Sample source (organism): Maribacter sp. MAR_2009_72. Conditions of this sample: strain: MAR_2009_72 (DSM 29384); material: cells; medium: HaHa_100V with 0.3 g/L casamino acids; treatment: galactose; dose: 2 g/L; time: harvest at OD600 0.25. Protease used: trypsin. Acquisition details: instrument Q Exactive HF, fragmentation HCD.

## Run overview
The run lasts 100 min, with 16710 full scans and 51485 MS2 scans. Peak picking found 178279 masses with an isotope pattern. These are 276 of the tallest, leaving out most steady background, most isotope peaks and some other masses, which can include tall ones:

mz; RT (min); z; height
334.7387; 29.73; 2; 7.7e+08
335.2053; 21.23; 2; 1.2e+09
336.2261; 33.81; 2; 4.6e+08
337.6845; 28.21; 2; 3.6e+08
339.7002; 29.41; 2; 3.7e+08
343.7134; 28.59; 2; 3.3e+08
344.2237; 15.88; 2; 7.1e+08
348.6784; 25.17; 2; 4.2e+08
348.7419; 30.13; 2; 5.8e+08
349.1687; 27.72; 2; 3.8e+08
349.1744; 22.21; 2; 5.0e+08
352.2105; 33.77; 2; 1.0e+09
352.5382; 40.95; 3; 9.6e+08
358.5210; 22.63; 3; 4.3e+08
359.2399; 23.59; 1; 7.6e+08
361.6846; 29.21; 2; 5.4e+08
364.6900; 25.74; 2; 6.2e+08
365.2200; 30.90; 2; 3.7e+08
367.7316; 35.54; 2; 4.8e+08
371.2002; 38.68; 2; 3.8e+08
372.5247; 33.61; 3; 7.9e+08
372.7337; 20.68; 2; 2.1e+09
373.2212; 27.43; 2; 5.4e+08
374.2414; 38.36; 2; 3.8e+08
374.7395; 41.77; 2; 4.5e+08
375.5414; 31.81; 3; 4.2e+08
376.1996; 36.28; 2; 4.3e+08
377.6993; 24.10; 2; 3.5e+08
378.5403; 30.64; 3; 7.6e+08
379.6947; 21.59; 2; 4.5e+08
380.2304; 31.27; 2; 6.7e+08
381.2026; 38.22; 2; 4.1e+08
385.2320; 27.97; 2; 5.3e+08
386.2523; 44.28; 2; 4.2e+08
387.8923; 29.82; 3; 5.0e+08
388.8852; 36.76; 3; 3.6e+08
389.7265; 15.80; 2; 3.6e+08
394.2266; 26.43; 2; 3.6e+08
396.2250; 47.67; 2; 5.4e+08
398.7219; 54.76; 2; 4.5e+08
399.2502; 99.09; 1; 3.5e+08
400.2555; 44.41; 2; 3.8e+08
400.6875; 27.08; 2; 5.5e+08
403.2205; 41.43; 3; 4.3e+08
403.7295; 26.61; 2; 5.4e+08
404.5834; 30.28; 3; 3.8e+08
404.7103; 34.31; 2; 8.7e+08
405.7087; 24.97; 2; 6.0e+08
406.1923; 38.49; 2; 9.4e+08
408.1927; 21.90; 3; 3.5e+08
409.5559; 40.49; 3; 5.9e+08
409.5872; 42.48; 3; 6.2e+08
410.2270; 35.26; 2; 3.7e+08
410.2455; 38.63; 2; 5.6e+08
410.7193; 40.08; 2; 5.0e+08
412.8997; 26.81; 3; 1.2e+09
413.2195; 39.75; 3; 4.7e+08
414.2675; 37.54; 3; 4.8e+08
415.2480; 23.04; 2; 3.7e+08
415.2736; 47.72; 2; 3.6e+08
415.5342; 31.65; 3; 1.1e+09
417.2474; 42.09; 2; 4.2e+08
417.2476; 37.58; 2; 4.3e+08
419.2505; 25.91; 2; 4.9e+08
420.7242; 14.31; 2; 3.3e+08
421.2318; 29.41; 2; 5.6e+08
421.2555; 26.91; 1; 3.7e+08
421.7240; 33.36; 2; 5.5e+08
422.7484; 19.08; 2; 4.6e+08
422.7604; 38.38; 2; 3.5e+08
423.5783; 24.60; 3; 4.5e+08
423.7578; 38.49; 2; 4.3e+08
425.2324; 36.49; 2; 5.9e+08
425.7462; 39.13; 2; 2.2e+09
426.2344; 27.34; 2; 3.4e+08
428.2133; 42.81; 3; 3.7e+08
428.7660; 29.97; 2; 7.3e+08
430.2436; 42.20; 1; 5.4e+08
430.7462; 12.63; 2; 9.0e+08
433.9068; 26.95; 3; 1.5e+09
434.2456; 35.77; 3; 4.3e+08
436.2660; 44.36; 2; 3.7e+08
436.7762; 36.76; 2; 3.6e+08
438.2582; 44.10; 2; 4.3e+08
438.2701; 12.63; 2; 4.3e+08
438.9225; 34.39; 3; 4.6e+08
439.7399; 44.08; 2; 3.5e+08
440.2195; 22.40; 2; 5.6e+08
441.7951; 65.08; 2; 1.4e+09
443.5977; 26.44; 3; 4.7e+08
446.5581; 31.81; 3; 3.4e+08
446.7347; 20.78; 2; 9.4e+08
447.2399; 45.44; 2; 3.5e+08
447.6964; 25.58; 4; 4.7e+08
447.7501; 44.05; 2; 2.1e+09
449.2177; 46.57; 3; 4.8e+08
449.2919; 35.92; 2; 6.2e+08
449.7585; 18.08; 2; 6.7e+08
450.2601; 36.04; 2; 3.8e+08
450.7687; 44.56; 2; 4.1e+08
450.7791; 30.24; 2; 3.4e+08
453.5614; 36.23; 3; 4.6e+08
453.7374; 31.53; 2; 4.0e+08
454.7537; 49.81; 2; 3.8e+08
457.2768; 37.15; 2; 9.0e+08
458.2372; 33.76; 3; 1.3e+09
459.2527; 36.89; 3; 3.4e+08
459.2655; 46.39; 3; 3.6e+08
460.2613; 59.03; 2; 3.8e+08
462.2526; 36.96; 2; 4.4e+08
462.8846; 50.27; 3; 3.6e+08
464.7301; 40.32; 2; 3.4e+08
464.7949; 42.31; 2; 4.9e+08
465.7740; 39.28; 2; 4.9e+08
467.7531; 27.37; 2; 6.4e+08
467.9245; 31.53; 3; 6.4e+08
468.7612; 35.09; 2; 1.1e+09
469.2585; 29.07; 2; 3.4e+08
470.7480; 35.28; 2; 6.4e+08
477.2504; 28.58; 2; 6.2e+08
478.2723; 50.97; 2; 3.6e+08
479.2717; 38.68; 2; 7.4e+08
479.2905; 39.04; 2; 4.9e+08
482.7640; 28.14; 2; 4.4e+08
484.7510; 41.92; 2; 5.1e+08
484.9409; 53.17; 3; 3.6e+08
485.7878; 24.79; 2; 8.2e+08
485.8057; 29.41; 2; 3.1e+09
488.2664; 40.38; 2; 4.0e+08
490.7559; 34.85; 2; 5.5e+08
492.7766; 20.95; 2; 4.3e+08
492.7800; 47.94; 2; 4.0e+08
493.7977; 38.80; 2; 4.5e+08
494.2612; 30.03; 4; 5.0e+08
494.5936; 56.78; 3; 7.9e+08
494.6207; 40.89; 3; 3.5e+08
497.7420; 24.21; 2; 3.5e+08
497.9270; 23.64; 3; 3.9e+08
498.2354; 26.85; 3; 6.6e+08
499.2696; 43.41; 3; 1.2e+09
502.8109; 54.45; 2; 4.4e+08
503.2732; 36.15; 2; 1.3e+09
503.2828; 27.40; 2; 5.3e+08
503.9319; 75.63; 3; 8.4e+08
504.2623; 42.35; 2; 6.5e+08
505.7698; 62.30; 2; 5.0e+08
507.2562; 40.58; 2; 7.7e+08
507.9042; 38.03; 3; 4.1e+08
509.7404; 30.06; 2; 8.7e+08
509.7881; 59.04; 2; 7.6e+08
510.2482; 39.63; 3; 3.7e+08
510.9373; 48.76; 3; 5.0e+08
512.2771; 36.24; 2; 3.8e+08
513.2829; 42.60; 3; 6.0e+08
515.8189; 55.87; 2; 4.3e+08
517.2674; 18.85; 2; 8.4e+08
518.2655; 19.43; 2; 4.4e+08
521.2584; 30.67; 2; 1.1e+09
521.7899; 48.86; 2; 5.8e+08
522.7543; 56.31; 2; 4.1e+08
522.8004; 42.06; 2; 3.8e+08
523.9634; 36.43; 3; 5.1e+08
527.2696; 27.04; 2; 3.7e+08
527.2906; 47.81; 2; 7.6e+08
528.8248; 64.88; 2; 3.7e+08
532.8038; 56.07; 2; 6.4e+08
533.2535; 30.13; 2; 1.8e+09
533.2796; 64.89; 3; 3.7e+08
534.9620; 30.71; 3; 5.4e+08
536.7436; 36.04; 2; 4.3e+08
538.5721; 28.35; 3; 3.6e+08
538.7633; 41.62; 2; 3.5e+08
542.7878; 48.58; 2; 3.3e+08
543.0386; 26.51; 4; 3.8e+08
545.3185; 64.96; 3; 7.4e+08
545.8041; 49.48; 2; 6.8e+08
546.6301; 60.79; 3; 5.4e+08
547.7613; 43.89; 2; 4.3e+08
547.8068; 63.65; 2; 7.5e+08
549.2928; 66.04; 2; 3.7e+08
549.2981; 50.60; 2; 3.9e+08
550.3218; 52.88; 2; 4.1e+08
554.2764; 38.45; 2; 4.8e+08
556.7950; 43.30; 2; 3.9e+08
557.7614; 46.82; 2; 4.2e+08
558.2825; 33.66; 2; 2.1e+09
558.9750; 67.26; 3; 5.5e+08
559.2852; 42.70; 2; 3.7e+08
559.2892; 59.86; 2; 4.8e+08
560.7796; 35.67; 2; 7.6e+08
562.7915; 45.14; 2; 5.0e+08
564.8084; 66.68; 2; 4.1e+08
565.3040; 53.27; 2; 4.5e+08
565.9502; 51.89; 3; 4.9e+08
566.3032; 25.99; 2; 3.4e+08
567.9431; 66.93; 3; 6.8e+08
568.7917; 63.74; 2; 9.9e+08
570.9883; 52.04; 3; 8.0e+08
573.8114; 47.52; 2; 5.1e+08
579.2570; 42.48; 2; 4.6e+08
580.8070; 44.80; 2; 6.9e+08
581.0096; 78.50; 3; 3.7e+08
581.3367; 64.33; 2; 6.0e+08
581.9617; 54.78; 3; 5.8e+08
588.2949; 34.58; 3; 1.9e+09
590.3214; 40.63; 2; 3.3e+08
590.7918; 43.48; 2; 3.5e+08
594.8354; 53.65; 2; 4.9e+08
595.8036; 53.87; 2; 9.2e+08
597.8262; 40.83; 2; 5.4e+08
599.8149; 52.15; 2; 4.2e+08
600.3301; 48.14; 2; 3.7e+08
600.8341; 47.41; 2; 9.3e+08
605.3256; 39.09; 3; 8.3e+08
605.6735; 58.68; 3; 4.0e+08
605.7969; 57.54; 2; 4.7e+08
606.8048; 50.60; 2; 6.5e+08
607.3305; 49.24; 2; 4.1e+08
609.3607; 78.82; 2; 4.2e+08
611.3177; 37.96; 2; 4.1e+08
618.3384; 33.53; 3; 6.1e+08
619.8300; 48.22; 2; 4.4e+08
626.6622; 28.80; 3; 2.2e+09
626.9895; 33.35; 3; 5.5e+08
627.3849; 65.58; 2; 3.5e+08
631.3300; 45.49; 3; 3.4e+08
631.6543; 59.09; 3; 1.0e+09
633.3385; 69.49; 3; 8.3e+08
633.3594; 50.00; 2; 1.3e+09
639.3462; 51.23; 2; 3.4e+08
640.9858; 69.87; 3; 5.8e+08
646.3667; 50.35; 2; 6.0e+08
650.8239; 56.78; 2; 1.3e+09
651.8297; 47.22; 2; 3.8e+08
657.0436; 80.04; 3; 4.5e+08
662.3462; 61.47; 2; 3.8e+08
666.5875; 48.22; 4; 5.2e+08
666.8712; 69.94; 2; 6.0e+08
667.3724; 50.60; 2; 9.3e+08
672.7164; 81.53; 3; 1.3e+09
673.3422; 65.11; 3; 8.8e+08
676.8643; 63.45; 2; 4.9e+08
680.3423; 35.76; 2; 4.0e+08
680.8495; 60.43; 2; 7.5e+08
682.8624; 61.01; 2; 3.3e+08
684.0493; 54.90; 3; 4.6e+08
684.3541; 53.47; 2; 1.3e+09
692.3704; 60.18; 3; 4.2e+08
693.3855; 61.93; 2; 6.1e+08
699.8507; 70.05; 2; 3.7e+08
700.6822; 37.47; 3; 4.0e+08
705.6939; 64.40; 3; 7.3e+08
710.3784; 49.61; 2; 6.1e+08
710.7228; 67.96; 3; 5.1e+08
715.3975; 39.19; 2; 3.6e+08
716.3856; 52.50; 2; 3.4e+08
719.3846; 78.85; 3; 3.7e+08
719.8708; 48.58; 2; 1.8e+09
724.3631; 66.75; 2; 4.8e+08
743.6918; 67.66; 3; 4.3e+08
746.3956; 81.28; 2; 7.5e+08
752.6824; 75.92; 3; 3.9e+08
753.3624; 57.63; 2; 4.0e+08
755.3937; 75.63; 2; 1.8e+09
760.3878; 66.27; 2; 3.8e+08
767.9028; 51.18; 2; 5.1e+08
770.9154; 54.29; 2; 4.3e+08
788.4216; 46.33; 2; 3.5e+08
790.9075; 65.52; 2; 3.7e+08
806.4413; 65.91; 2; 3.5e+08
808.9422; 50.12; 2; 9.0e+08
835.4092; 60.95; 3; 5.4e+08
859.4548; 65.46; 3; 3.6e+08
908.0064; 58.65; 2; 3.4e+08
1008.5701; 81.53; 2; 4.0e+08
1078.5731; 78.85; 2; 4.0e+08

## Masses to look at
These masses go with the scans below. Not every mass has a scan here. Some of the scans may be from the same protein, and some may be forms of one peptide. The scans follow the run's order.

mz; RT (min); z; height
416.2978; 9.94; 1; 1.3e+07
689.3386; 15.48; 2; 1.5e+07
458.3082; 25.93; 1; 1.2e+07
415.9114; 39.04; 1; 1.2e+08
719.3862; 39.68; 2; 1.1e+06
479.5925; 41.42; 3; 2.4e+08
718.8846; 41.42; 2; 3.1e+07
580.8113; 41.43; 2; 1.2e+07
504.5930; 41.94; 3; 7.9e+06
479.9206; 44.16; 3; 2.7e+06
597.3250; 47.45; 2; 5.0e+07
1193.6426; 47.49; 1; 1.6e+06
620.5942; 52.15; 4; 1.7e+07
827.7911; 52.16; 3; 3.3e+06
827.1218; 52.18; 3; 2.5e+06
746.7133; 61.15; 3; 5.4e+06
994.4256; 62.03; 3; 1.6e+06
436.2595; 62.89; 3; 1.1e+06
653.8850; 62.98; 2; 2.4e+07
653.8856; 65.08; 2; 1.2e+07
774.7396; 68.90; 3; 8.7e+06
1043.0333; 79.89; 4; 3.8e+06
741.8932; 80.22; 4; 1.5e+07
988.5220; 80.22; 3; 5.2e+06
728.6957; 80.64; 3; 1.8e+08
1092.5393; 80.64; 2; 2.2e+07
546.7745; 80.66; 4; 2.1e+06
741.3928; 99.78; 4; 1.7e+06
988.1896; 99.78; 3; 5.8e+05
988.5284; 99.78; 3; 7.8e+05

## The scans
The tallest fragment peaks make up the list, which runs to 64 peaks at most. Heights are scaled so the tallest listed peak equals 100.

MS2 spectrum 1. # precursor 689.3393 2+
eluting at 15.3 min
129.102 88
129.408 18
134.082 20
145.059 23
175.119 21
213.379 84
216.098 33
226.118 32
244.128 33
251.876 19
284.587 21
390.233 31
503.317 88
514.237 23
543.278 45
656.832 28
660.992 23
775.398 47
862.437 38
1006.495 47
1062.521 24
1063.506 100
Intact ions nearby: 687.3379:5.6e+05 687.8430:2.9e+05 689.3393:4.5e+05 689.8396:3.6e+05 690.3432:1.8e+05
Interpreted peaks:
- a2, 129.102
- int(GS), 145.059
- y1, 175.119
- int(NT), 216.098
- b3-H2O, 226.118
- b3, 244.128
- y7, 775.398
- y8, 862.437
- y10, 1006.495
- y11, 1063.506
Putative peptide: VGSAGGSSSANTNIR
Confidence in the match: 90%
From: HlyD family secretion protein (SAMN05192540_1781, A0A1H4MZ37, Maribacter dokdonensis)

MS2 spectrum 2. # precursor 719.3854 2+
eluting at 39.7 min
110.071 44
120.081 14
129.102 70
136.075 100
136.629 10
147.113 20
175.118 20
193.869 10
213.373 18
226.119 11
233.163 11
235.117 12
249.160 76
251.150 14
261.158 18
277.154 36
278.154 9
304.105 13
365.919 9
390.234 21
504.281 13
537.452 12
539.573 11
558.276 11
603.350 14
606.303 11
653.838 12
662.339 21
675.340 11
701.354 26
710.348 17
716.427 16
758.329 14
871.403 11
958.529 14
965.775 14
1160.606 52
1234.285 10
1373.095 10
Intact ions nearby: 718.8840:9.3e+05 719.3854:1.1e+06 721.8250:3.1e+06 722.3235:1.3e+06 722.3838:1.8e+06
Interpreted peaks:
- y1-H2O, 129.102
- imm. Y, 136.075
- y1, 147.113
- a2, 249.160
- b2, 277.154
- y3, 390.234
- y4, 504.281
- y5, 603.350
- y11-NH3++, 653.838
- y11++, 662.339
- y6, 716.427
- y10, 1160.606
Putative peptide: IYDSLEIVNKDK isolated at M+1
Confidence in the match: 99%
From: ATP synthase subunit beta (atpD, A0A1H4KC18, Maribacter dokdonensis)

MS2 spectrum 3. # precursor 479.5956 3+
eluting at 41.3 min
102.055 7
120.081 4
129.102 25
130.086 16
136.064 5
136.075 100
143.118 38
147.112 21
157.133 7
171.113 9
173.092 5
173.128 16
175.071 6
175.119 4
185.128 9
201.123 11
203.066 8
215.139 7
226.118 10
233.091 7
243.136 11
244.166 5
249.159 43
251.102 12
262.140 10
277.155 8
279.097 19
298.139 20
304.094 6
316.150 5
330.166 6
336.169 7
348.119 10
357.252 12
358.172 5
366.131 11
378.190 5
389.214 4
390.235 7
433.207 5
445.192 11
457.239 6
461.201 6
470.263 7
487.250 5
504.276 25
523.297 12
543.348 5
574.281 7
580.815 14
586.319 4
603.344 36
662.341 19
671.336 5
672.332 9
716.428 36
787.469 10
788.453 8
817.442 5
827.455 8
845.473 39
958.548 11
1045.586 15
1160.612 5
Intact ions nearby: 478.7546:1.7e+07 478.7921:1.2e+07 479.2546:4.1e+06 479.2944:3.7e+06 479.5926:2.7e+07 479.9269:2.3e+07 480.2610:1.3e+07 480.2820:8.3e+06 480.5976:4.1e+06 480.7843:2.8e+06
Interpreted peaks:
- imm. E, 102.055
- y1-H2O, 129.102
- y1-NH3, 130.086
- imm. Y, 136.075
- y1, 147.112
- int(SL-CO), 173.128
- int(DS-CO), 175.071
- int(SL), 201.123
- int(DS), 203.066
- a2, 249.159
- int(YD-CO), 251.102
- y2, 262.140
- b2, 277.155
- int(YD), 279.097
- int(DSL-H2O), 298.139
- int(DSL), 316.150
- int(SLE), 330.166
- int(YDS-H2O), 348.119
- int(NKD), 358.172
- int(YDS), 366.131
- y3, 390.235
- int(DSLE), 445.192
- int(VNKD), 457.239
- b4-H2O, 461.201
- y4-NH3, 487.250
- y4, 504.276
- y9++, 523.297
- b5-H2O, 574.281
- y10++, 580.815
- y5-NH3, 586.319
- y5, 603.344
- y11++, 662.341
- y6, 716.428
- y7-H2O, 827.455
- y7, 845.473
- y8, 958.548
- y9, 1045.586
- y10, 1160.612
Putative peptide: IYDSLEIVNKDK
Confidence in the match: 90%
From: ATP synthase subunit beta (atpD, A0A1H4KC18, Maribacter dokdonensis)

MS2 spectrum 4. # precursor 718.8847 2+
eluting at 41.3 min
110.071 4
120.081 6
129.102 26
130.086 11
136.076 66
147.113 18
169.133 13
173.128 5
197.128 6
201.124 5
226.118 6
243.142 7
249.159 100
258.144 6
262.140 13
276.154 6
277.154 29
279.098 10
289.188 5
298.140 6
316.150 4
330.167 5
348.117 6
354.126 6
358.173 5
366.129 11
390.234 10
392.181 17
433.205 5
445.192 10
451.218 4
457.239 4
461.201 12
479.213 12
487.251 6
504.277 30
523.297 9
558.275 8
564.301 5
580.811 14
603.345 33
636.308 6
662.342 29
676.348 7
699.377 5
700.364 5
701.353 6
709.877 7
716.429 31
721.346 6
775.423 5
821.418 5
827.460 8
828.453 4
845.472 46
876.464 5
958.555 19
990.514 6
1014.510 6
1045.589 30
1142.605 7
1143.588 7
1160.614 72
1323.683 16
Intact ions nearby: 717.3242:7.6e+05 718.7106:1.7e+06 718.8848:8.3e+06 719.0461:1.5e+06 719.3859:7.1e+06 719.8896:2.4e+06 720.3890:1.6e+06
The same neutral mass as scan 3, at another charge and at about the same time. Recurring here: that scan's y6, y7, y8, y9, y9++, y10, y10++ and y11++.
Interpreted peaks:
- y1-H2O, 129.102
- y1-NH3, 130.086
- imm. Y, 136.076
- y1, 147.113
- int(SL-CO), 173.128
- int(SL), 201.124
- a2, 249.159
- y2, 262.140
- b2, 277.154
- int(YD), 279.098
- int(DSL-H2O), 298.140
- int(DSL), 316.150
- int(SLE), 330.167
- int(YDS-H2O), 348.117
- int(NKD), 358.173
- int(YDS), 366.129
- y3, 390.234
- b3, 392.181
- int(DSLE), 445.192
- a4, 451.218
- int(VNKD), 457.239
- b4-H2O, 461.201
- b4, 479.213
- y4-NH3, 487.251
- y4, 504.277
- y9++, 523.297
- y10++, 580.811
- y5, 603.345
- y11++, 662.342
- parent-H2O++, 709.877
- y6, 716.429
- b6, 721.346
- y7-H2O, 827.460
- y7-NH3, 828.453
- y7, 845.472
- y8, 958.555
- y9, 1045.589
- y10-H2O, 1142.605
- y10-NH3, 1143.588
- y10, 1160.614
- y11, 1323.683
Putative peptide: IYDSLEIVNKDK
Confidence in the match: 99%
From: ATP synthase subunit beta (atpD, A0A1H4KC18, Maribacter dokdonensis)

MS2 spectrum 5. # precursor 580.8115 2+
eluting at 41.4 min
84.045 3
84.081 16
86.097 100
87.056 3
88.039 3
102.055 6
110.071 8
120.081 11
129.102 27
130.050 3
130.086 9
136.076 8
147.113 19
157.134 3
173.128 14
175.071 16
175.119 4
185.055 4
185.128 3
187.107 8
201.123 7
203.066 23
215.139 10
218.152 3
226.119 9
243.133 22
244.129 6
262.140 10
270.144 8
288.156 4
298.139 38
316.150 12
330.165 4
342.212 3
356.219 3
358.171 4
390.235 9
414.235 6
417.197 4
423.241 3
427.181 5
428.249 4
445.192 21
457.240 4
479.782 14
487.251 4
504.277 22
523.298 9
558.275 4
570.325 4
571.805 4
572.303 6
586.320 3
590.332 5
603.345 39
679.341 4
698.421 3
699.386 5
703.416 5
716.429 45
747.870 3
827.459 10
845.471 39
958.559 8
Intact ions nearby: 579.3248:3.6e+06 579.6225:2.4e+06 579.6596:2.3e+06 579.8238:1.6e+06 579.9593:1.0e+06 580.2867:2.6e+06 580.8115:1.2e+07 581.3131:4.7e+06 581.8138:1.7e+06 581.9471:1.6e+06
Against scan 4, this peptide measures about 276.15 Da lighter. The two peak together, so the shorter may have broken off the longer in the ion source. The peaks in common include that scan's y2, y3, y4, y5, y6, y7, y8 and y9++. Moved by the same mass: that scan's b4 to 203.066 (b2 here), b6 to 445.192 (b4 here).
Interpreted peaks:
- imm. E-H2O, 84.045
- imm. K-NH3, 84.081
- imm. L/I, 86.097
- imm. N, 87.056
- a1, 88.039
- imm. E, 102.055
- y1-H2O, 129.102
- y1-NH3, 130.086
- y1, 147.113
- int(SL-CO), 173.128
- a2, 175.071
- b2-H2O, 185.055
- int(SL), 201.123
- b2, 203.066
- int(LE-CO), 215.139
- int(LE), 243.133
- y2-H2O, 244.129
- y2, 262.140
- a3, 288.156
- b3-H2O, 298.139
- b3, 316.150
- int(SLE), 330.165
- int(VNK), 342.212
- int(LEI), 356.219
- int(NKD), 358.171
- y3, 390.235
- y7-H2O++, 414.235
- a4, 417.197
- y7++, 423.241
- b4-H2O, 427.181
- b4, 445.192
- int(VNKD), 457.240
- y8++, 479.782
- y4-NH3, 487.251
- y4, 504.277
- y9++, 523.298
- b5, 558.275
- parent-H2O++, 571.805
- parent-NH3++, 572.303
- y5-NH3, 586.320
- y5, 603.345
- y6-H2O, 698.421
- y6, 716.429
- y7-H2O, 827.459
- y7, 845.471
- y8, 958.559
Putative peptide: DSLEIVNKDK
Confidence in the match: 99%
From: ATP synthase subunit beta (atpD, A0A1H4KC18, Maribacter dokdonensis)

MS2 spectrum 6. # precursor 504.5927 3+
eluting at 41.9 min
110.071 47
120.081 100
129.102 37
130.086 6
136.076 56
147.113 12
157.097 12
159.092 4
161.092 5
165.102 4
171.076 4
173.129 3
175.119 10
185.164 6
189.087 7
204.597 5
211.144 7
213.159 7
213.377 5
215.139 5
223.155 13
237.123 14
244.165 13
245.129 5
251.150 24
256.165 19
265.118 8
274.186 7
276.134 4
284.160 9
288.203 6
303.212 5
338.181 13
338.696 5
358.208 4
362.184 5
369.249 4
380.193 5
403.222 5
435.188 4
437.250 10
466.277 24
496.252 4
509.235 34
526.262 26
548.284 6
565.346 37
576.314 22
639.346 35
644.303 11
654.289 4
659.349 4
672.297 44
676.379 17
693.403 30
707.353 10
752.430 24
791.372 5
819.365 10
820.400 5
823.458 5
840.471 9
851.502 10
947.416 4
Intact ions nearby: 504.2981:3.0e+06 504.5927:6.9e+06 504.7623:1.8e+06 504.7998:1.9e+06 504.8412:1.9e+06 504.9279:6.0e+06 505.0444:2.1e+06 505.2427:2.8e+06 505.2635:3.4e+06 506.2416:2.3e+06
Interpreted peaks:
- imm. H, 110.071
- imm. F, 120.081
- y1-H2O, 129.102
- y1-NH3, 130.086
- imm. Y, 136.076
- y1, 147.113
- a2, 223.155
- b2, 251.150
- int(FQ), 276.134
- y2, 303.212
- b3-H2O, 362.184
- b3, 380.193
- y3, 466.277
- b4, 509.235
- y4, 565.346
- a5, 644.303
- b5-H2O, 654.289
- b5, 672.297
- y5-NH3, 676.379
- y5, 693.403
- a6, 791.372
- b6, 819.365
- y6, 840.471
- b7, 947.416
Putative peptide: HLEEYFQVYRK
Confidence in the match: 99%

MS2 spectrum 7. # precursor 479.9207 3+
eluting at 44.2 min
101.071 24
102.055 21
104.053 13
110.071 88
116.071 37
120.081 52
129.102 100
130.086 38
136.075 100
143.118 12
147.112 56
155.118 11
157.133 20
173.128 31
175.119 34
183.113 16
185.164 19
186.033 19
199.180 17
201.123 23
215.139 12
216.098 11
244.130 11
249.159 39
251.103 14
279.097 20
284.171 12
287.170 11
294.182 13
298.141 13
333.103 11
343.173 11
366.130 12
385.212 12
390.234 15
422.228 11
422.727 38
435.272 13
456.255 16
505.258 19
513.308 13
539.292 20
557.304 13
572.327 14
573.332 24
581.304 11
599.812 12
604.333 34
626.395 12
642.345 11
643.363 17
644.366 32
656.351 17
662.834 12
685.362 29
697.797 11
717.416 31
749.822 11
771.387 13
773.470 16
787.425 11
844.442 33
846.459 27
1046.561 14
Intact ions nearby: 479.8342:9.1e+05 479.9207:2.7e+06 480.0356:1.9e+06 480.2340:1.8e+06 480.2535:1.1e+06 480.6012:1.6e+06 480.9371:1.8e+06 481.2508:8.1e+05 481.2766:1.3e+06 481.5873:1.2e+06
Relative to scan 3, the neutral mass is about 0.98 Da heavier. The peaks in common include scan 3's y1 and y3. Moved by the same mass: scan 3's y4 to 505.258, y5 to 604.333, y6 to 717.416, y7 to 846.459, y9 to 1046.561.
Interpreted peaks:
- imm. E, 102.055
- y1-H2O, 129.102
- y1-NH3, 130.086
- imm. Y, 136.075
- y1, 147.112
- y2-H2O, 244.130
- a2, 249.159
- int(YDS), 366.130
- y3, 390.234
- y4, 505.258
- y10++, 581.304
- y5, 604.333
- y11++, 662.834
- y6, 717.416
- y7, 846.459
- y9, 1046.561
Putative peptide: IYDSLEIVN[Deamidated]KDK
Confidence in the match: 99%
From: ATP synthase subunit beta (atpD, A0A1H4KC18, Maribacter dokdonensis)

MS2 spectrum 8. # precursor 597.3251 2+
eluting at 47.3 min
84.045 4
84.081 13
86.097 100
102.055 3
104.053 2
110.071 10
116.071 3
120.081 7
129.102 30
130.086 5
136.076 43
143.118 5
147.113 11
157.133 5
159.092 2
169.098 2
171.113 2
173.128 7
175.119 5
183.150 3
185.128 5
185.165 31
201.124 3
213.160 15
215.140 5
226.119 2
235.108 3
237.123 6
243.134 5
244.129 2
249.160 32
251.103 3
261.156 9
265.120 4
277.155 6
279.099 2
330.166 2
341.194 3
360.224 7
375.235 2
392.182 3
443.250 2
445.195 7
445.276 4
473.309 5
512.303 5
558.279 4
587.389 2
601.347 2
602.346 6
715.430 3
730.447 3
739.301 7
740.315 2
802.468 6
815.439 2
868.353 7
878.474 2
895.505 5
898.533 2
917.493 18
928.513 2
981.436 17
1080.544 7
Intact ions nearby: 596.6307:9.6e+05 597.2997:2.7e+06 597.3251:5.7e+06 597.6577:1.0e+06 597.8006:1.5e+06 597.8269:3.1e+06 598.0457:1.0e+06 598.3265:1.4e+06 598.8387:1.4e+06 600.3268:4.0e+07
Against scan 4, the neutral mass is about 243.12 Da lighter. Recurring here: scan 4's b2, b3 and y1. Shifted by that mass: scan 4's y4 to 261.156 (y2 here), y5 to 360.224 (y3 here), y6 to 473.309 (y4 here), y7 to 602.346 (y5 here), y8 to 715.430 (y6 here).
Interpreted peaks:
- imm. E-H2O, 84.045
- imm. K-NH3, 84.081
- imm. L/I, 86.097
- imm. E, 102.055
- y1-H2O, 129.102
- y1-NH3, 130.086
- imm. Y, 136.076
- y1, 147.113
- int(SL-CO), 173.128
- int(IV-CO), 185.165
- int(SL), 201.124
- int(IV), 213.160
- int(LE-CO), 215.140
- int(LE), 243.134
- y2-NH3, 244.129
- a2, 249.160
- int(YD-CO), 251.103
- y2, 261.156
- b2, 277.155
- int(YD), 279.099
- int(SLE), 330.166
- y3, 360.224
- b3, 392.182
- int(SLEI), 443.250
- int(DSLE), 445.195
- y4, 473.309
- y5, 602.346
- y6, 715.430
- y7, 802.468
- y8, 917.493
Putative peptide: IYDSLEIVNK
Confidence in the match: 99%
From: ATP synthase subunit beta (atpD, A0A1H4KC18, Maribacter dokdonensis)

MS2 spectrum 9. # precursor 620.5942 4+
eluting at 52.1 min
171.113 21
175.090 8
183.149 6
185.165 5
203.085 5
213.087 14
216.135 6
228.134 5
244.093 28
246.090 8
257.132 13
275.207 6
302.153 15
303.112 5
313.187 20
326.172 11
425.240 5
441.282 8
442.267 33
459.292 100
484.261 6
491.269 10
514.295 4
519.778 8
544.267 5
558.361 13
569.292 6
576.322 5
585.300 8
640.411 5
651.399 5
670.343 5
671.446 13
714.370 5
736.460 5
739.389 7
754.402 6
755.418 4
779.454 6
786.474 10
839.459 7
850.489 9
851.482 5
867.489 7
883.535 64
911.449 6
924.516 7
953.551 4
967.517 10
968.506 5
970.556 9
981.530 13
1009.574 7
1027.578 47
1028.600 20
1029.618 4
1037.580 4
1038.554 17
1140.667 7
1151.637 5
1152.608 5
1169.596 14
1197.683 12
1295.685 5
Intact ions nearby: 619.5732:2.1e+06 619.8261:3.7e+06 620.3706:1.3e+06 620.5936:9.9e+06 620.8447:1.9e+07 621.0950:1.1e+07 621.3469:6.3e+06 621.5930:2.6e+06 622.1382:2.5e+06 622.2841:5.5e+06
Interpreted peaks:
- b2, 171.113
- int(MA-CO), 175.090
- int(MA), 203.085
- int(PD), 213.087
- int(SK), 216.135
- int(IN), 228.134
- int(NM), 246.090
- y2, 275.207
- b3, 302.153
- int(NMG), 303.112
- int(PSK), 313.187
- int(PDL), 326.172
- int(PDLV), 425.240
- y4-H2O, 441.282
- y8++, 442.267
- y4, 459.292
- y10++, 514.295
- y5, 558.361
- b11++, 576.322
- b13++, 670.343
- y6, 671.446
- b7, 714.370
- y7, 786.474
- y8, 883.535
- b9, 924.516
- y9, 970.556
- y10-H2O, 1009.574
- y10, 1027.578
- b10, 1037.580
- y11, 1140.667
- b11, 1151.637
- y12, 1197.683
Putative peptide: GLMAQGRPIINMGIGSPDLVPSKK
Confidence in the match: 99%

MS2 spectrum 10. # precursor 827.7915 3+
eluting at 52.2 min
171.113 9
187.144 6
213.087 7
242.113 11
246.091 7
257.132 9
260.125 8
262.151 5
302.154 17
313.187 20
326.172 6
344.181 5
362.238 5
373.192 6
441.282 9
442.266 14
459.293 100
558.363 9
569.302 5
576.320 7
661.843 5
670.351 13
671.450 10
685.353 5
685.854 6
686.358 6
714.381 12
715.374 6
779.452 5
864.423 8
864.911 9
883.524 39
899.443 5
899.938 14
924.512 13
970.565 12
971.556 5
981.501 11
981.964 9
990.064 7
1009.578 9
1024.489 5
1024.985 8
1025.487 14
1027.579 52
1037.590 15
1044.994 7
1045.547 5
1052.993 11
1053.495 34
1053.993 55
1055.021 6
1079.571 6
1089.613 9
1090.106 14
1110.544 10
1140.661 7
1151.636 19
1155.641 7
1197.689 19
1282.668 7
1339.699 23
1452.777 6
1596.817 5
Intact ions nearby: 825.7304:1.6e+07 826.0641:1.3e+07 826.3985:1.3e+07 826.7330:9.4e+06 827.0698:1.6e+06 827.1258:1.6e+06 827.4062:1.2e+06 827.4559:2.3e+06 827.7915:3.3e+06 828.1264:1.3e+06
Interpreted peaks:
- b2, 171.113
- int(PD), 213.087
- int(GSP), 242.113
- int(NM), 246.091
- b3, 302.154
- int(PSK), 313.187
- int(PDL), 326.172
- y3, 362.238
- b4, 373.192
- y4-H2O, 441.282
- y8++, 442.266
- y4, 459.293
- y5, 558.363
- b11++, 576.320
- b13-NH3++, 661.843
- b13++, 670.351
- y6, 671.450
- b7, 714.381
- y8, 883.524
- b9, 924.512
- y9, 970.565
- y19++, 990.064
- y10-H2O, 1009.578
- y10, 1027.579
- b10, 1037.590
- y21++, 1089.613
- y21++ M+1, 1090.106
- y11, 1140.661
- b11, 1151.636
- y12, 1197.689
- b12, 1282.668
- b13, 1339.699
- b14, 1452.777
- b16, 1596.817
Putative peptide: GLMAQGRPIINMGIGSPDLVPSKK isolated at M+2
Confidence in the match: 99%

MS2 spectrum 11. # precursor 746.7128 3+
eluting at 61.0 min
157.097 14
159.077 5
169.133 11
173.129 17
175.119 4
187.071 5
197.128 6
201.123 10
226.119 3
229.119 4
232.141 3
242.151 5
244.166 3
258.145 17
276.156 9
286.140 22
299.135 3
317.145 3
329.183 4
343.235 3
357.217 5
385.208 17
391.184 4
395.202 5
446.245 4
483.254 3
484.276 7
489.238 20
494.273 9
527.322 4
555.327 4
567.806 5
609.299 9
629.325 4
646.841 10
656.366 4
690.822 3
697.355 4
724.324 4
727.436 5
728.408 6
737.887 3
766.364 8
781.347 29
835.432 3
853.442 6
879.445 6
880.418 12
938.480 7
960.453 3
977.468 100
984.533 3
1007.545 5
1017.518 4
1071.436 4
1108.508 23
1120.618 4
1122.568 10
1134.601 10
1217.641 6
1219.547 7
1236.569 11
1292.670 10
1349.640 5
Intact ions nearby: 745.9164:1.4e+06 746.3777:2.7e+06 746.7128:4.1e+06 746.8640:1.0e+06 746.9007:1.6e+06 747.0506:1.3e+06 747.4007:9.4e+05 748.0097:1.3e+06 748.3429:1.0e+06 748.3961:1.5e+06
Interpreted peaks:
- b2, 157.097
- int(TG), 159.077
- int(PV-CO), 169.133
- y1, 175.119
- int(PV), 197.128
- int(VE-CO), 201.123
- int(VE), 229.119
- y2, 232.141
- int(IQ), 242.151
- a3, 258.145
- b3, 286.140
- int(ATGS), 317.145
- int(VATG), 329.183
- b4, 385.208
- y3, 395.202
- b5, 484.276
- y9++, 489.238
- y4, 494.273
- y5, 609.299
- b7, 656.366
- y6, 724.324
- y7, 781.347
- b10-H2O, 853.442
- y8, 880.418
- y9, 977.468
- b11, 984.533
Putative peptide: GVEVVATGSAIQM[Oxidation]PVGDDVYGR isolated at M+2
Confidence in the match: 90%
From: ATP synthase subunit beta (atpD, A0A1H4KC18, Maribacter dokdonensis)

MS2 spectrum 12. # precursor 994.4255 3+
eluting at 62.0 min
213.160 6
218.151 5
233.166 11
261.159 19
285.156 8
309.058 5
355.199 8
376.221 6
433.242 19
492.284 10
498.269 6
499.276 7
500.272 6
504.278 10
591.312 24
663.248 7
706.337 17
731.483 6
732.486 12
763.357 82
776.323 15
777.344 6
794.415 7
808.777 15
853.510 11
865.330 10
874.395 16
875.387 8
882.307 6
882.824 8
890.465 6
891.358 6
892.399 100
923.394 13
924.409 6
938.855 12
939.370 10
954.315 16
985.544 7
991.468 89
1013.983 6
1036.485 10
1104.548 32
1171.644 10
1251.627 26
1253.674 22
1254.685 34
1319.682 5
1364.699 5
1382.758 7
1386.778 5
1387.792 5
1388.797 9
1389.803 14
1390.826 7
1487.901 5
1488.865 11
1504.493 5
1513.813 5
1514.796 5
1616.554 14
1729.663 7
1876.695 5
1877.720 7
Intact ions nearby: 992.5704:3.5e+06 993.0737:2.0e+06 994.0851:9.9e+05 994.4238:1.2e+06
Interpreted peaks: nothing assigned
Putative peptide: unidentified

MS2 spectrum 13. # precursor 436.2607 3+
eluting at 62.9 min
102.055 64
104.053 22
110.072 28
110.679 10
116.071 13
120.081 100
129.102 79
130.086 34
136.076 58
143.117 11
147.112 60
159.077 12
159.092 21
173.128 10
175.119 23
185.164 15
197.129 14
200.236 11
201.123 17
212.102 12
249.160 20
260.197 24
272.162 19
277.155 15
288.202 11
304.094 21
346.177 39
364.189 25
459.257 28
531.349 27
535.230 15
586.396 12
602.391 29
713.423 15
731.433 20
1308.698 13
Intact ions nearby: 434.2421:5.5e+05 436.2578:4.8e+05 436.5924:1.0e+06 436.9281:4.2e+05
Interpreted peaks:
- imm. E, 102.055
- y1-H2O, 129.102
- y1-NH3, 130.086
- imm. Y, 136.076
- y1, 147.112
- int(AS), 159.077
- int(SL-CO), 173.128
- int(SL), 201.123
- a2, 249.160
- y2, 260.197
- int(SAL), 272.162
- b2, 277.155
- b3-H2O, 346.177
- b3, 364.189
- b4-H2O, 459.257
- y5, 531.349
- y6, 602.391
- y7-H2O, 713.423
- y7, 731.433
Putative peptide: LYSLVEASALIK
Confidence in the match: 99%

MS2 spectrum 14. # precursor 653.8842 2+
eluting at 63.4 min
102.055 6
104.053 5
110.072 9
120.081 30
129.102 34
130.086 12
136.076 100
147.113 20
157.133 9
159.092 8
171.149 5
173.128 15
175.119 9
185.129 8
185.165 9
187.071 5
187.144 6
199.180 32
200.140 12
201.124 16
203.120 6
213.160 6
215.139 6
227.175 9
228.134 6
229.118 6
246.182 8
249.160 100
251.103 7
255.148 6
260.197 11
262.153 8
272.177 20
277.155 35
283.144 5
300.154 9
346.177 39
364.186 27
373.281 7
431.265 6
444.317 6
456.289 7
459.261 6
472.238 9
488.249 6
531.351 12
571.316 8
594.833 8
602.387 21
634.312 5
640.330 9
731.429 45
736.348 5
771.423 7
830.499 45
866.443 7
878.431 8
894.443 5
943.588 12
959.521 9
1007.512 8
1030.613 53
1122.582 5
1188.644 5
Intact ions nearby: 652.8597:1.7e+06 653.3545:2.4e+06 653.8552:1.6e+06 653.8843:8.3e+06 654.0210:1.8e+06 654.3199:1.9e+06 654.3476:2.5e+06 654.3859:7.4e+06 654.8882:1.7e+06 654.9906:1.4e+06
The same neutral mass as scan 13, at another charge. Recurring here: that scan's b2, b3, y1, y2, y5, y6 and y7.
Interpreted peaks:
- imm. E, 102.055
- y1-H2O, 129.102
- y1-NH3, 130.086
- imm. Y, 136.076
- y1, 147.113
- int(AL-CO), 157.133
- int(SL-CO), 173.128
- int(AL), 185.129
- int(LV-CO), 185.165
- int(LI-CO), 199.180
- int(SL), 201.124
- int(LV), 213.160
- int(LI), 227.175
- int(VE), 229.118
- a2, 249.160
- int(YS), 251.103
- y2, 260.197
- b2, 277.155
- int(VEA), 300.154
- b3-H2O, 346.177
- b3, 364.186
- y3, 373.281
- y4, 444.317
- b4-H2O, 459.261
- y5, 531.351
- y6, 602.387
- y7, 731.429
- y8, 830.499
- y9, 943.588
- y10, 1030.613
Putative peptide: LYSLVEASALIK
Confidence in the match: 99%

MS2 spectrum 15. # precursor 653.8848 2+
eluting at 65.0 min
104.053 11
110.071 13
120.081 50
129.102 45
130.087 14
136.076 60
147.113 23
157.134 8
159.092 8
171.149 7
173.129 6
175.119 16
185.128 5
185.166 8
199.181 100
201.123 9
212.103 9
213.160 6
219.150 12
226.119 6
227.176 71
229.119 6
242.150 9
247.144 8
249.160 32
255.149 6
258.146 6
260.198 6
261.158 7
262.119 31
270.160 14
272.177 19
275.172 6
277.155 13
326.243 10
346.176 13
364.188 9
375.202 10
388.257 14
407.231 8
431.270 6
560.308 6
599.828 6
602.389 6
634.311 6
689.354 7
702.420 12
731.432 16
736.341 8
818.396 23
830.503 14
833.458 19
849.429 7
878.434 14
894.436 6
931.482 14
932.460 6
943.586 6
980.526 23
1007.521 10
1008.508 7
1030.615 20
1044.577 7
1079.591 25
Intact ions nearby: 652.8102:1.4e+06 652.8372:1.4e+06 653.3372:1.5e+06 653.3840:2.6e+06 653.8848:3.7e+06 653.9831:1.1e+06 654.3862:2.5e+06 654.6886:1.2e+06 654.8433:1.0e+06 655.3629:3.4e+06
Same precursor as scan 14, but 2 min later. Shared peaks include that scan's b3, y1, y2, y6, y7, y8, y9 and y10.
Interpreted peaks:
- y1-H2O, 129.102
- y1-NH3, 130.087
- imm. Y, 136.076
- y1, 147.113
- a2, 249.160
- y2, 260.198
- b2, 277.155
- b3-H2O, 346.176
- b3, 364.188
- y6, 602.389
- y7, 731.432
- y8, 830.503
- y9, 943.586
- y10, 1030.615
Putative peptide: LYSLVEASALIK
Confidence in the match: 99%

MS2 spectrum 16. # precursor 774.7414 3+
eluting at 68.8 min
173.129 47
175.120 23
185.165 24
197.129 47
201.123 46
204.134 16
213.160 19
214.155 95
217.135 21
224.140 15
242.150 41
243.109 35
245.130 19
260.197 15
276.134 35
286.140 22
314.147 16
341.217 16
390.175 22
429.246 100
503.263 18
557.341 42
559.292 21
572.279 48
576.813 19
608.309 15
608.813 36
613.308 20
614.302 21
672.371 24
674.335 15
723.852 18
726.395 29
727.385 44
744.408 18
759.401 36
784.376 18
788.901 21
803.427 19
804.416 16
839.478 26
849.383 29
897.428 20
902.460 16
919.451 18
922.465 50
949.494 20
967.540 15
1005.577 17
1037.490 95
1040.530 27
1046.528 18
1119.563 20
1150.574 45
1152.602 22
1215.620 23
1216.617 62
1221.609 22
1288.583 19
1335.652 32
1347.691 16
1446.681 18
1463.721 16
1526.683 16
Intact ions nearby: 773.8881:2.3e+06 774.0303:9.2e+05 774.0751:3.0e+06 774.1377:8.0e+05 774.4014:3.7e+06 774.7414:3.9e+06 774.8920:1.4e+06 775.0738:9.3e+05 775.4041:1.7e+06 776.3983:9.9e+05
Interpreted peaks:
- y2, 204.134
- a2, 214.155
- b2-H2O, 224.140
- b2, 242.150
- int(QN), 243.109
- int(FQ), 276.134
- int(QNA), 314.147
- int(NLI), 341.217
- int(FQN), 390.175
- y4, 429.246
- int(IFQN), 503.263
- y5, 557.341
- b5-H2O, 613.308
- y6, 672.371
- y13-NH3++, 723.852
- b6-H2O, 726.395
- b6, 744.408
- y7, 759.401
- y14++, 788.901
- b7-H2O, 839.478
- y16++, 902.460
- y8, 922.465
- b8-H2O, 967.540
- y9, 1037.490
- y10, 1150.574
- y11, 1221.609
- y12, 1335.652
- y13-NH3, 1446.681
- y13, 1463.721
Putative peptide: QIFQNLIQNAIDYSDKPQGK isolated at M+2
Confidence in the match: 99%

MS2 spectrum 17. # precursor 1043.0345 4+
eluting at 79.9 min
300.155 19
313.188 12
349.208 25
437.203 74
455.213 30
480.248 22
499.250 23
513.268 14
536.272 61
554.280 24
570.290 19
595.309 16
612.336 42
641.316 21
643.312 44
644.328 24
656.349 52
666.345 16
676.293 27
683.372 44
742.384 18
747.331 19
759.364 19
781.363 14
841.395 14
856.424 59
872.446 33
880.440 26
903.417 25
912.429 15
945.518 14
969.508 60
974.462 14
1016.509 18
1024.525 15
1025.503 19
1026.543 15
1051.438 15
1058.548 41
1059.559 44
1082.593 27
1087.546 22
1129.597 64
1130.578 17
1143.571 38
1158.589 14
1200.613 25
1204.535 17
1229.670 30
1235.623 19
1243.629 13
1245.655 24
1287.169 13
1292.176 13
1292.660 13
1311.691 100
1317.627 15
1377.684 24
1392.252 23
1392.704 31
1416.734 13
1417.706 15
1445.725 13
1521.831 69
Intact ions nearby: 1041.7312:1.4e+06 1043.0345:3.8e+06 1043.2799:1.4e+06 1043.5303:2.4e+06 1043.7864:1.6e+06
Interpreted peaks:
- b3, 300.155
- int(VNV), 313.188
- y3, 349.208
- y4, 480.248
- b5, 513.268
- b6-NH3, 595.309
- b6, 612.336
- y5, 643.312
- b7-NH3, 666.345
- int(PYATQD), 676.293
- b7, 683.372
- y6, 742.384
- y7, 856.424
- y8, 969.508
- y9, 1082.593
- y19++, 1143.571
- y21++, 1235.623
- b12, 1243.629
- y10, 1245.655
- y22++, 1292.176
- y12, 1445.725
Putative peptide: IADVNVAPYATQDVQIALPELKEEDAEYLLNVYMTTK isolated at M+1
Confidence in the match: 85%

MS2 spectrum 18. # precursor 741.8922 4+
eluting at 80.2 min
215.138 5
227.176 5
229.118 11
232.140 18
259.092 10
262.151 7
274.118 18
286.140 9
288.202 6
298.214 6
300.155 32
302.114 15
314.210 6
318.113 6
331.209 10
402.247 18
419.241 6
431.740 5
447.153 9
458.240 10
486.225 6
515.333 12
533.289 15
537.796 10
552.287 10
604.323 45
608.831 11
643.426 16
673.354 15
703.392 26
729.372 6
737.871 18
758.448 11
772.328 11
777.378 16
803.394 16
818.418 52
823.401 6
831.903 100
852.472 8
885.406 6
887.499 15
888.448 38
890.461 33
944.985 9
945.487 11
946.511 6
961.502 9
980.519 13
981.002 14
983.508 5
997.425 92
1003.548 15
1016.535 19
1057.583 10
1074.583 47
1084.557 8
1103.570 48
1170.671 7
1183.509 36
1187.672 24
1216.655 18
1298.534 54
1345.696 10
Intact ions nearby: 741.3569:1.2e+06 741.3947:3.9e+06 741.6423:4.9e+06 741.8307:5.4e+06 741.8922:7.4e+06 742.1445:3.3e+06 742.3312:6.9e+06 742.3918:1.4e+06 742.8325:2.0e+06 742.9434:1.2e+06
Interpreted peaks:
- int(II), 227.176
- int(DI), 229.118
- y2, 232.140
- int(EE), 259.092
- int(IIA), 298.214
- int(GME), 318.113
- y3, 331.209
- y4, 402.247
- int(GMEE), 447.153
- y5, 515.333
- b9++, 537.796
- y10++, 552.287
- y11++, 608.831
- y6, 643.426
- y12++, 673.354
- y13++, 737.871
- y7, 758.448
- b6, 777.378
- y14++, 803.394
- y15++, 831.903
- y8, 887.499
- y16++, 888.448
- b7, 890.461
- y17++, 944.985
- y17++ M+1, 945.487
- b8, 1003.548
- y9, 1016.535
- b9, 1074.583
- y10, 1103.570
- b10, 1187.672
- y11, 1216.655
- y12, 1345.696
Putative peptide: YKELQDIIAILGMEELSEEDKLAVGR isolated at M+2
Confidence in the match: 99%
From: a variant or close relative of ATP synthase subunit beta (atpD, A0A1H4KC18, Maribacter dokdonensis)

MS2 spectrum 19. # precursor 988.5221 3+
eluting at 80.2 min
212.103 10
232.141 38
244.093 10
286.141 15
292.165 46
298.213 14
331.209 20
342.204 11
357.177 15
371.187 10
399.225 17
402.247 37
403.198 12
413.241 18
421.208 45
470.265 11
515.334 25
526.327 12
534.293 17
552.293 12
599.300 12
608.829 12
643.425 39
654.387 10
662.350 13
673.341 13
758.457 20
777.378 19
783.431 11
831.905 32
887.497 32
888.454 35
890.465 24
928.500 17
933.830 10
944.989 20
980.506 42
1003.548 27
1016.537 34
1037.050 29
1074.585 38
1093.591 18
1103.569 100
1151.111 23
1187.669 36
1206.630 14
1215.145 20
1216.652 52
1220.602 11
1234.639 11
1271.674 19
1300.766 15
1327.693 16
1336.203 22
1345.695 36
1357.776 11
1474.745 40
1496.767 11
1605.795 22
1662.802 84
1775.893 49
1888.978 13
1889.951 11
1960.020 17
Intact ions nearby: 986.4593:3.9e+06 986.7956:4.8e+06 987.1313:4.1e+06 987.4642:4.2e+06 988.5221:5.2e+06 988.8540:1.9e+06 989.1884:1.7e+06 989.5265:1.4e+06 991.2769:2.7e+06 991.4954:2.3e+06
Interpreted peaks:
- y2, 232.141
- int(QD), 244.093
- b2, 292.165
- int(IIA), 298.213
- y3, 331.209
- int(DII), 342.204
- int(LQD), 357.177
- y4, 402.247
- b3-H2O, 403.198
- int(DIIA), 413.241
- b3, 421.208
- int(LQDI), 470.265
- y5, 515.334
- b4, 534.293
- y10++, 552.293
- y11++, 608.829
- y6, 643.425
- b5, 662.350
- y7, 758.457
- b6, 777.378
- y15++, 831.905
- y8, 887.497
- y16++, 888.454
- b7, 890.465
- y25+++, 933.830
- y17++, 944.989
- y18++, 980.506
- b8, 1003.548
- y9, 1016.537
- y19++, 1037.050
- b9, 1074.585
- y20++, 1093.591
- y10, 1103.569
- y21++, 1151.111
- b10, 1187.669
- y22-NH3++, 1206.630
- y22++, 1215.145
- y11, 1216.652
- y23++, 1271.674
- b11, 1300.766
- y12-H2O, 1327.693
- y24++, 1336.203
- y12, 1345.695
- b12, 1357.776
- y13, 1474.745
- y14, 1605.795
- y15, 1662.802
- y16, 1775.893
- y17, 1888.978
- y18, 1960.020
Putative peptide: YKELQDIIAILGMEELSEEDKLAVGR isolated at M+1
Confidence in the match: 99%
From: a variant or close relative of ATP synthase subunit beta (atpD, A0A1H4KC18, Maribacter dokdonensis)

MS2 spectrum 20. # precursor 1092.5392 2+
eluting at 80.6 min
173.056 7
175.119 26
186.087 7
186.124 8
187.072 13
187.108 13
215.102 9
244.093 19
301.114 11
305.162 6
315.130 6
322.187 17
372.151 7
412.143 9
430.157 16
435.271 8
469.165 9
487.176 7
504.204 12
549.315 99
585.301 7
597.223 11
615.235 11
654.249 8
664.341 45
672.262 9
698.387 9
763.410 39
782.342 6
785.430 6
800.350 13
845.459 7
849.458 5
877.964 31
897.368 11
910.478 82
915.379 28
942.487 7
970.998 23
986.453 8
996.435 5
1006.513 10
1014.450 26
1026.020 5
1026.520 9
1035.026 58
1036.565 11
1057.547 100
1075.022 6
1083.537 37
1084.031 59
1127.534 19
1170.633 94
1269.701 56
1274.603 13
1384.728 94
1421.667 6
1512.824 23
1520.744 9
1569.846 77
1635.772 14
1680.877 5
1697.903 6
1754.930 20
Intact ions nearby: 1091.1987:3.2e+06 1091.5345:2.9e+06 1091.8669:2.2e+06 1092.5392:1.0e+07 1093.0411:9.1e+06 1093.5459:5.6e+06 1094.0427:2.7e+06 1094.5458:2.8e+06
Interpreted peaks:
- b2, 173.056
- y1, 175.119
- int(GQ), 186.087
- int(GK), 186.124
- int(GE), 187.072
- int(DV-CO), 187.108
- int(DV), 215.102
- b3, 244.093
- b4, 301.114
- y2-NH3, 305.162
- int(EGQ), 315.130
- y2, 322.187
- int(GEGQ), 372.151
- b5-H2O, 412.143
- b5, 430.157
- y3, 435.271
- b6-H2O, 469.165
- b6, 487.176
- y4, 549.315
- b7-H2O, 597.223
- b7, 615.235
- b8-H2O, 654.249
- y5, 664.341
- b8, 672.262
- y6, 763.410
- b9-H2O, 782.342
- y13++, 785.430
- b9, 800.350
- y14++, 849.458
- y15++, 877.964
- b10-H2O, 897.368
- y7, 910.478
- b10, 915.379
- y16++, 942.487
- y17++, 970.998
- a11, 986.453
- b11-H2O, 996.435
- y18++, 1006.513
- b11, 1014.450
- y19-H2O++, 1026.020
- y19-NH3++, 1026.520
- y19++, 1035.026
- y8, 1057.547
- parent-H2O++, 1083.537
- parent-NH3++, 1084.031
- b12, 1127.534
- y9, 1170.633
- y10, 1269.701
- b13, 1274.603
- y11, 1384.728
- b14, 1421.667
- y12, 1512.824
- b15, 1520.744
- y13, 1569.846
- b16, 1635.772
- y14-NH3, 1680.877
- y14, 1697.903
- y15, 1754.930
Putative peptide: DGAGEGQGKDVLFFVDNIFR
Confidence in the match: 99%
From: a variant or close relative of ATP synthase subunit beta (atpD, A0A1H4KC18, Maribacter dokdonensis)

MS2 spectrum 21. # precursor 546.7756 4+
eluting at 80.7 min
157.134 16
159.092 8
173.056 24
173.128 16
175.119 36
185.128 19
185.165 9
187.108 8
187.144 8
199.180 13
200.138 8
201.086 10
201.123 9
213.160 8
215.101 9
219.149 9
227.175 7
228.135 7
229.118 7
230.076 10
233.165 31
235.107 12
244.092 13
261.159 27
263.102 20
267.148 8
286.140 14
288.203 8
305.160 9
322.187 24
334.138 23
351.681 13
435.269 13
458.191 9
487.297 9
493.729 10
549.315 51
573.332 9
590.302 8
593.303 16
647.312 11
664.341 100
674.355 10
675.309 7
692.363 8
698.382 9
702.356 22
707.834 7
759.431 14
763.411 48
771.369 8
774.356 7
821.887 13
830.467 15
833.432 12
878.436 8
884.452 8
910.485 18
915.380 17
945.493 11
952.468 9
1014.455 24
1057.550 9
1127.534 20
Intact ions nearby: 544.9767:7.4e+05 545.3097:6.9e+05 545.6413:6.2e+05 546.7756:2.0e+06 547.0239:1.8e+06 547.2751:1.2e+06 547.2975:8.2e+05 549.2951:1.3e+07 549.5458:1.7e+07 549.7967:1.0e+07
The same neutral mass as scan 20, in a different charge state and at about the same time. The peaks in common include that scan's y1, y2, y3, y4, y5, y6, y7 and y8.
Interpreted peaks:
- b2, 173.056
- y1, 175.119
- int(VL-CO), 185.165
- int(DV-CO), 187.108
- int(NI-CO), 200.138
- int(VL), 213.160
- int(DV), 215.101
- int(NI), 228.135
- int(DN), 230.076
- int(LF-CO), 233.165
- b3, 244.092
- int(LF), 261.159
- y2-NH3, 305.160
- y2, 322.187
- y3, 435.269
- b10++, 458.191
- y4, 549.315
- y5-NH3, 647.312
- y5, 664.341
- y6, 763.411
- y7, 910.485
- b10, 915.380
- b11, 1014.455
- y8, 1057.550
- b12, 1127.534
Putative peptide: DGAGEGQGKDVLFFVDNIFR
Confidence in the match: 99%
From: a variant or close relative of ATP synthase subunit beta (atpD, A0A1H4KC18, Maribacter dokdonensis)

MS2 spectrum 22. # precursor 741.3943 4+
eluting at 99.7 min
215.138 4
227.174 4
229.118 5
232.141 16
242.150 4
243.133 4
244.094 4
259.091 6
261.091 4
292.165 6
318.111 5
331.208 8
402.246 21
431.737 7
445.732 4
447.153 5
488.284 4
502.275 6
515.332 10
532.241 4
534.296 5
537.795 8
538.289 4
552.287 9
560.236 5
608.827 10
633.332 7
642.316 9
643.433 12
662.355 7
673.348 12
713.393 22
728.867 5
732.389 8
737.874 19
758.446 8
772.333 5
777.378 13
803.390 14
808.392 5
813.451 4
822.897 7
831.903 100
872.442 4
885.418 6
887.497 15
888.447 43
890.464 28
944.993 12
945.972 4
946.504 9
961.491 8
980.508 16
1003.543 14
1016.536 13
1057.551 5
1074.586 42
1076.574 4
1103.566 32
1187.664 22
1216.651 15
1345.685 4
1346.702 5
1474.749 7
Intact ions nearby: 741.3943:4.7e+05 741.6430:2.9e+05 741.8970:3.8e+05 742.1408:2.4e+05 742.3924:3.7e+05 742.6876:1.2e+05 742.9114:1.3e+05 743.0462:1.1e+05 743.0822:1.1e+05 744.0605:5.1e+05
Interpreted peaks:
- int(EL-CO), 215.138
- int(II), 227.174
- int(DI), 229.118
- y2, 232.141
- int(LQ), 242.150
- int(EL), 243.133
- int(QD), 244.094
- int(EE), 259.091
- int(ME), 261.091
- b2, 292.165
- int(GME), 318.111
- y3, 331.208
- y4, 402.246
- b7++, 445.732
- int(GMEE), 447.153
- b8++, 502.275
- y5, 515.332
- b4, 534.296
- b9++, 537.795
- y10++, 552.287
- y11++, 608.827
- y6, 643.433
- b5, 662.355
- y12++, 673.348
- y13-H2O++, 728.867
- y13++, 737.874
- y7, 758.446
- b6, 777.378
- y14++, 803.390
- y15-H2O++, 822.897
- y15++, 831.903
- b7-H2O, 872.442
- y8, 887.497
- y16++, 888.447
- b7, 890.464
- y17++, 944.993
- y18++, 980.508
- b8, 1003.543
- y9, 1016.536
- b9-NH3, 1057.551
- b9, 1074.586
- y10, 1103.566
- b10, 1187.664
- y11, 1216.651
- y12, 1345.685
- y13, 1474.749
Putative peptide: YKELQDIIAILGMEELSEEDKLAVGR
Confidence in the match: 99%
From: a variant or close relative of ATP synthase subunit beta (atpD, A0A1H4KC18, Maribacter dokdonensis)

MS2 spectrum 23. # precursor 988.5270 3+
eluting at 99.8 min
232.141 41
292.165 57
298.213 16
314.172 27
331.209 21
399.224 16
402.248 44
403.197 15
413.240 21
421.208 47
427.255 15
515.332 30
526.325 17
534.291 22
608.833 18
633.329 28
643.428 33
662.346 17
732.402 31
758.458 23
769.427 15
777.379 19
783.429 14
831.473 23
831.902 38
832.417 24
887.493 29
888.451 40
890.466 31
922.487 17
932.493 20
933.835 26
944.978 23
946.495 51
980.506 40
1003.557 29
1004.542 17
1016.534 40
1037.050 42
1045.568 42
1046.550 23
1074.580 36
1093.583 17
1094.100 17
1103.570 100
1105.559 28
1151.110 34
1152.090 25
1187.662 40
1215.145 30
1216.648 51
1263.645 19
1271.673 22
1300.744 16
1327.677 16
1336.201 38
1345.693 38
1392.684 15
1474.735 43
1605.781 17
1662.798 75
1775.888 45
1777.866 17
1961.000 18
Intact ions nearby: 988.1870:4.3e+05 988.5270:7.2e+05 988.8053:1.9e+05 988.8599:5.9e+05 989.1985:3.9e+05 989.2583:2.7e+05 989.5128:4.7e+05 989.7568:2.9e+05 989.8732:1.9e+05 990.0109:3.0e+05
Interpreted peaks:
- y2, 232.141
- b2, 292.165
- int(IIA), 298.213
- y3, 331.209
- y4, 402.248
- b3-H2O, 403.197
- int(DIIA), 413.240
- b3, 421.208
- y5, 515.332
- b4, 534.291
- y11++, 608.833
- y6, 643.428
- b5, 662.346
- y7, 758.458
- b6, 777.379
- y15++, 831.902
- y8, 887.493
- y16++, 888.451
- b7, 890.466
- y25+++, 933.835
- y17++, 944.978
- y18++, 980.506
- b8, 1003.557
- y9, 1016.534
- y19++, 1037.050
- b9, 1074.580
- y20++, 1093.583
- y10, 1103.570
- y21++, 1151.110
- b10, 1187.662
- y22++, 1215.145
- y11, 1216.648
- y23++, 1271.673
- b11, 1300.744
- y12-H2O, 1327.677
- y24++, 1336.201
- y12, 1345.693
- y13, 1474.735
- y14, 1605.781
- y15, 1662.798
- y16, 1775.888
Putative peptide: YKELQDIIAILGMEELSEEDKLAVGR isolated at M+1
Confidence in the match: 99%
From: a variant or close relative of ATP synthase subunit beta (atpD, A0A1H4KC18, Maribacter dokdonensis)

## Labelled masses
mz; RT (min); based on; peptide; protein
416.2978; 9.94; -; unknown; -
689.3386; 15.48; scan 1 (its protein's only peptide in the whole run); VGSAGGSSSANTNIR; HlyD family secretion protein (A0A1H4MZ37) (rests on one peptide)
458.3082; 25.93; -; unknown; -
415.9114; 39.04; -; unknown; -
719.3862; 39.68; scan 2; IYDSLEIVNKDK isolated at M+1; atpD
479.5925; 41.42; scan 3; IYDSLEIVNKDK; atpD
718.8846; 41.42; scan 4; IYDSLEIVNKDK; atpD
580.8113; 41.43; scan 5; DSLEIVNKDK; atpD
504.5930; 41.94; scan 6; HLEEYFQVYRK; -
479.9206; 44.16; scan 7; IYDSLEIVN[Deamidated]KDK; atpD
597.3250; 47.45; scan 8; IYDSLEIVNK; atpD
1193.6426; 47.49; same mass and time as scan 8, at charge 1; IYDSLEIVNK; atpD
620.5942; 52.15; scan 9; GLMAQGRPIINMGIGSPDLVPSKK; -
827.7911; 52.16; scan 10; GLMAQGRPIINMGIGSPDLVPSKK isolated at M+2; -
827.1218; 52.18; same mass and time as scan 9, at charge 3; GLMAQGRPIINMGIGSPDLVPSKK; -
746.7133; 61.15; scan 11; GVEVVATGSAIQM[Oxidation]PVGDDVYGR isolated at M+2; atpD
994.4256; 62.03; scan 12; unknown; -
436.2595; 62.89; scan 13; LYSLVEASALIK; -
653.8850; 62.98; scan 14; LYSLVEASALIK; -
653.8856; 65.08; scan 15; LYSLVEASALIK; -
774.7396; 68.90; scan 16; QIFQNLIQNAIDYSDKPQGK isolated at M+2; -
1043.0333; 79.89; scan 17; IADVNVAPYATQDVQIALPELKEEDAEYLLNVYMTTK isolated at M+1; -
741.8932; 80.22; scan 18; YKELQDIIAILGMEELSEEDKLAVGR isolated at M+2; a variant or close relative of atpD
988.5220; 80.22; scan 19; YKELQDIIAILGMEELSEEDKLAVGR isolated at M+1; a variant or close relative of atpD
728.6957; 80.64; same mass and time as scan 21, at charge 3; DGAGEGQGKDVLFFVDNIFR; a variant or close relative of atpD
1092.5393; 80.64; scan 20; DGAGEGQGKDVLFFVDNIFR; a variant or close relative of atpD
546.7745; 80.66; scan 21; DGAGEGQGKDVLFFVDNIFR; a variant or close relative of atpD
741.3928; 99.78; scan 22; YKELQDIIAILGMEELSEEDKLAVGR; a variant or close relative of atpD
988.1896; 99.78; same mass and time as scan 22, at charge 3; YKELQDIIAILGMEELSEEDKLAVGR; a variant or close relative of atpD
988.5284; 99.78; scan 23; YKELQDIIAILGMEELSEEDKLAVGR isolated at M+1; a variant or close relative of atpD

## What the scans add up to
- Scans 2, 3, 4, 5, 7, 8, 11, 18, 19, 20, 21, 22 and 23: 6 peptides of ATP synthase subunit beta (atpD, A0A1H4KC18, Maribacter dokdonensis) or of its close relatives.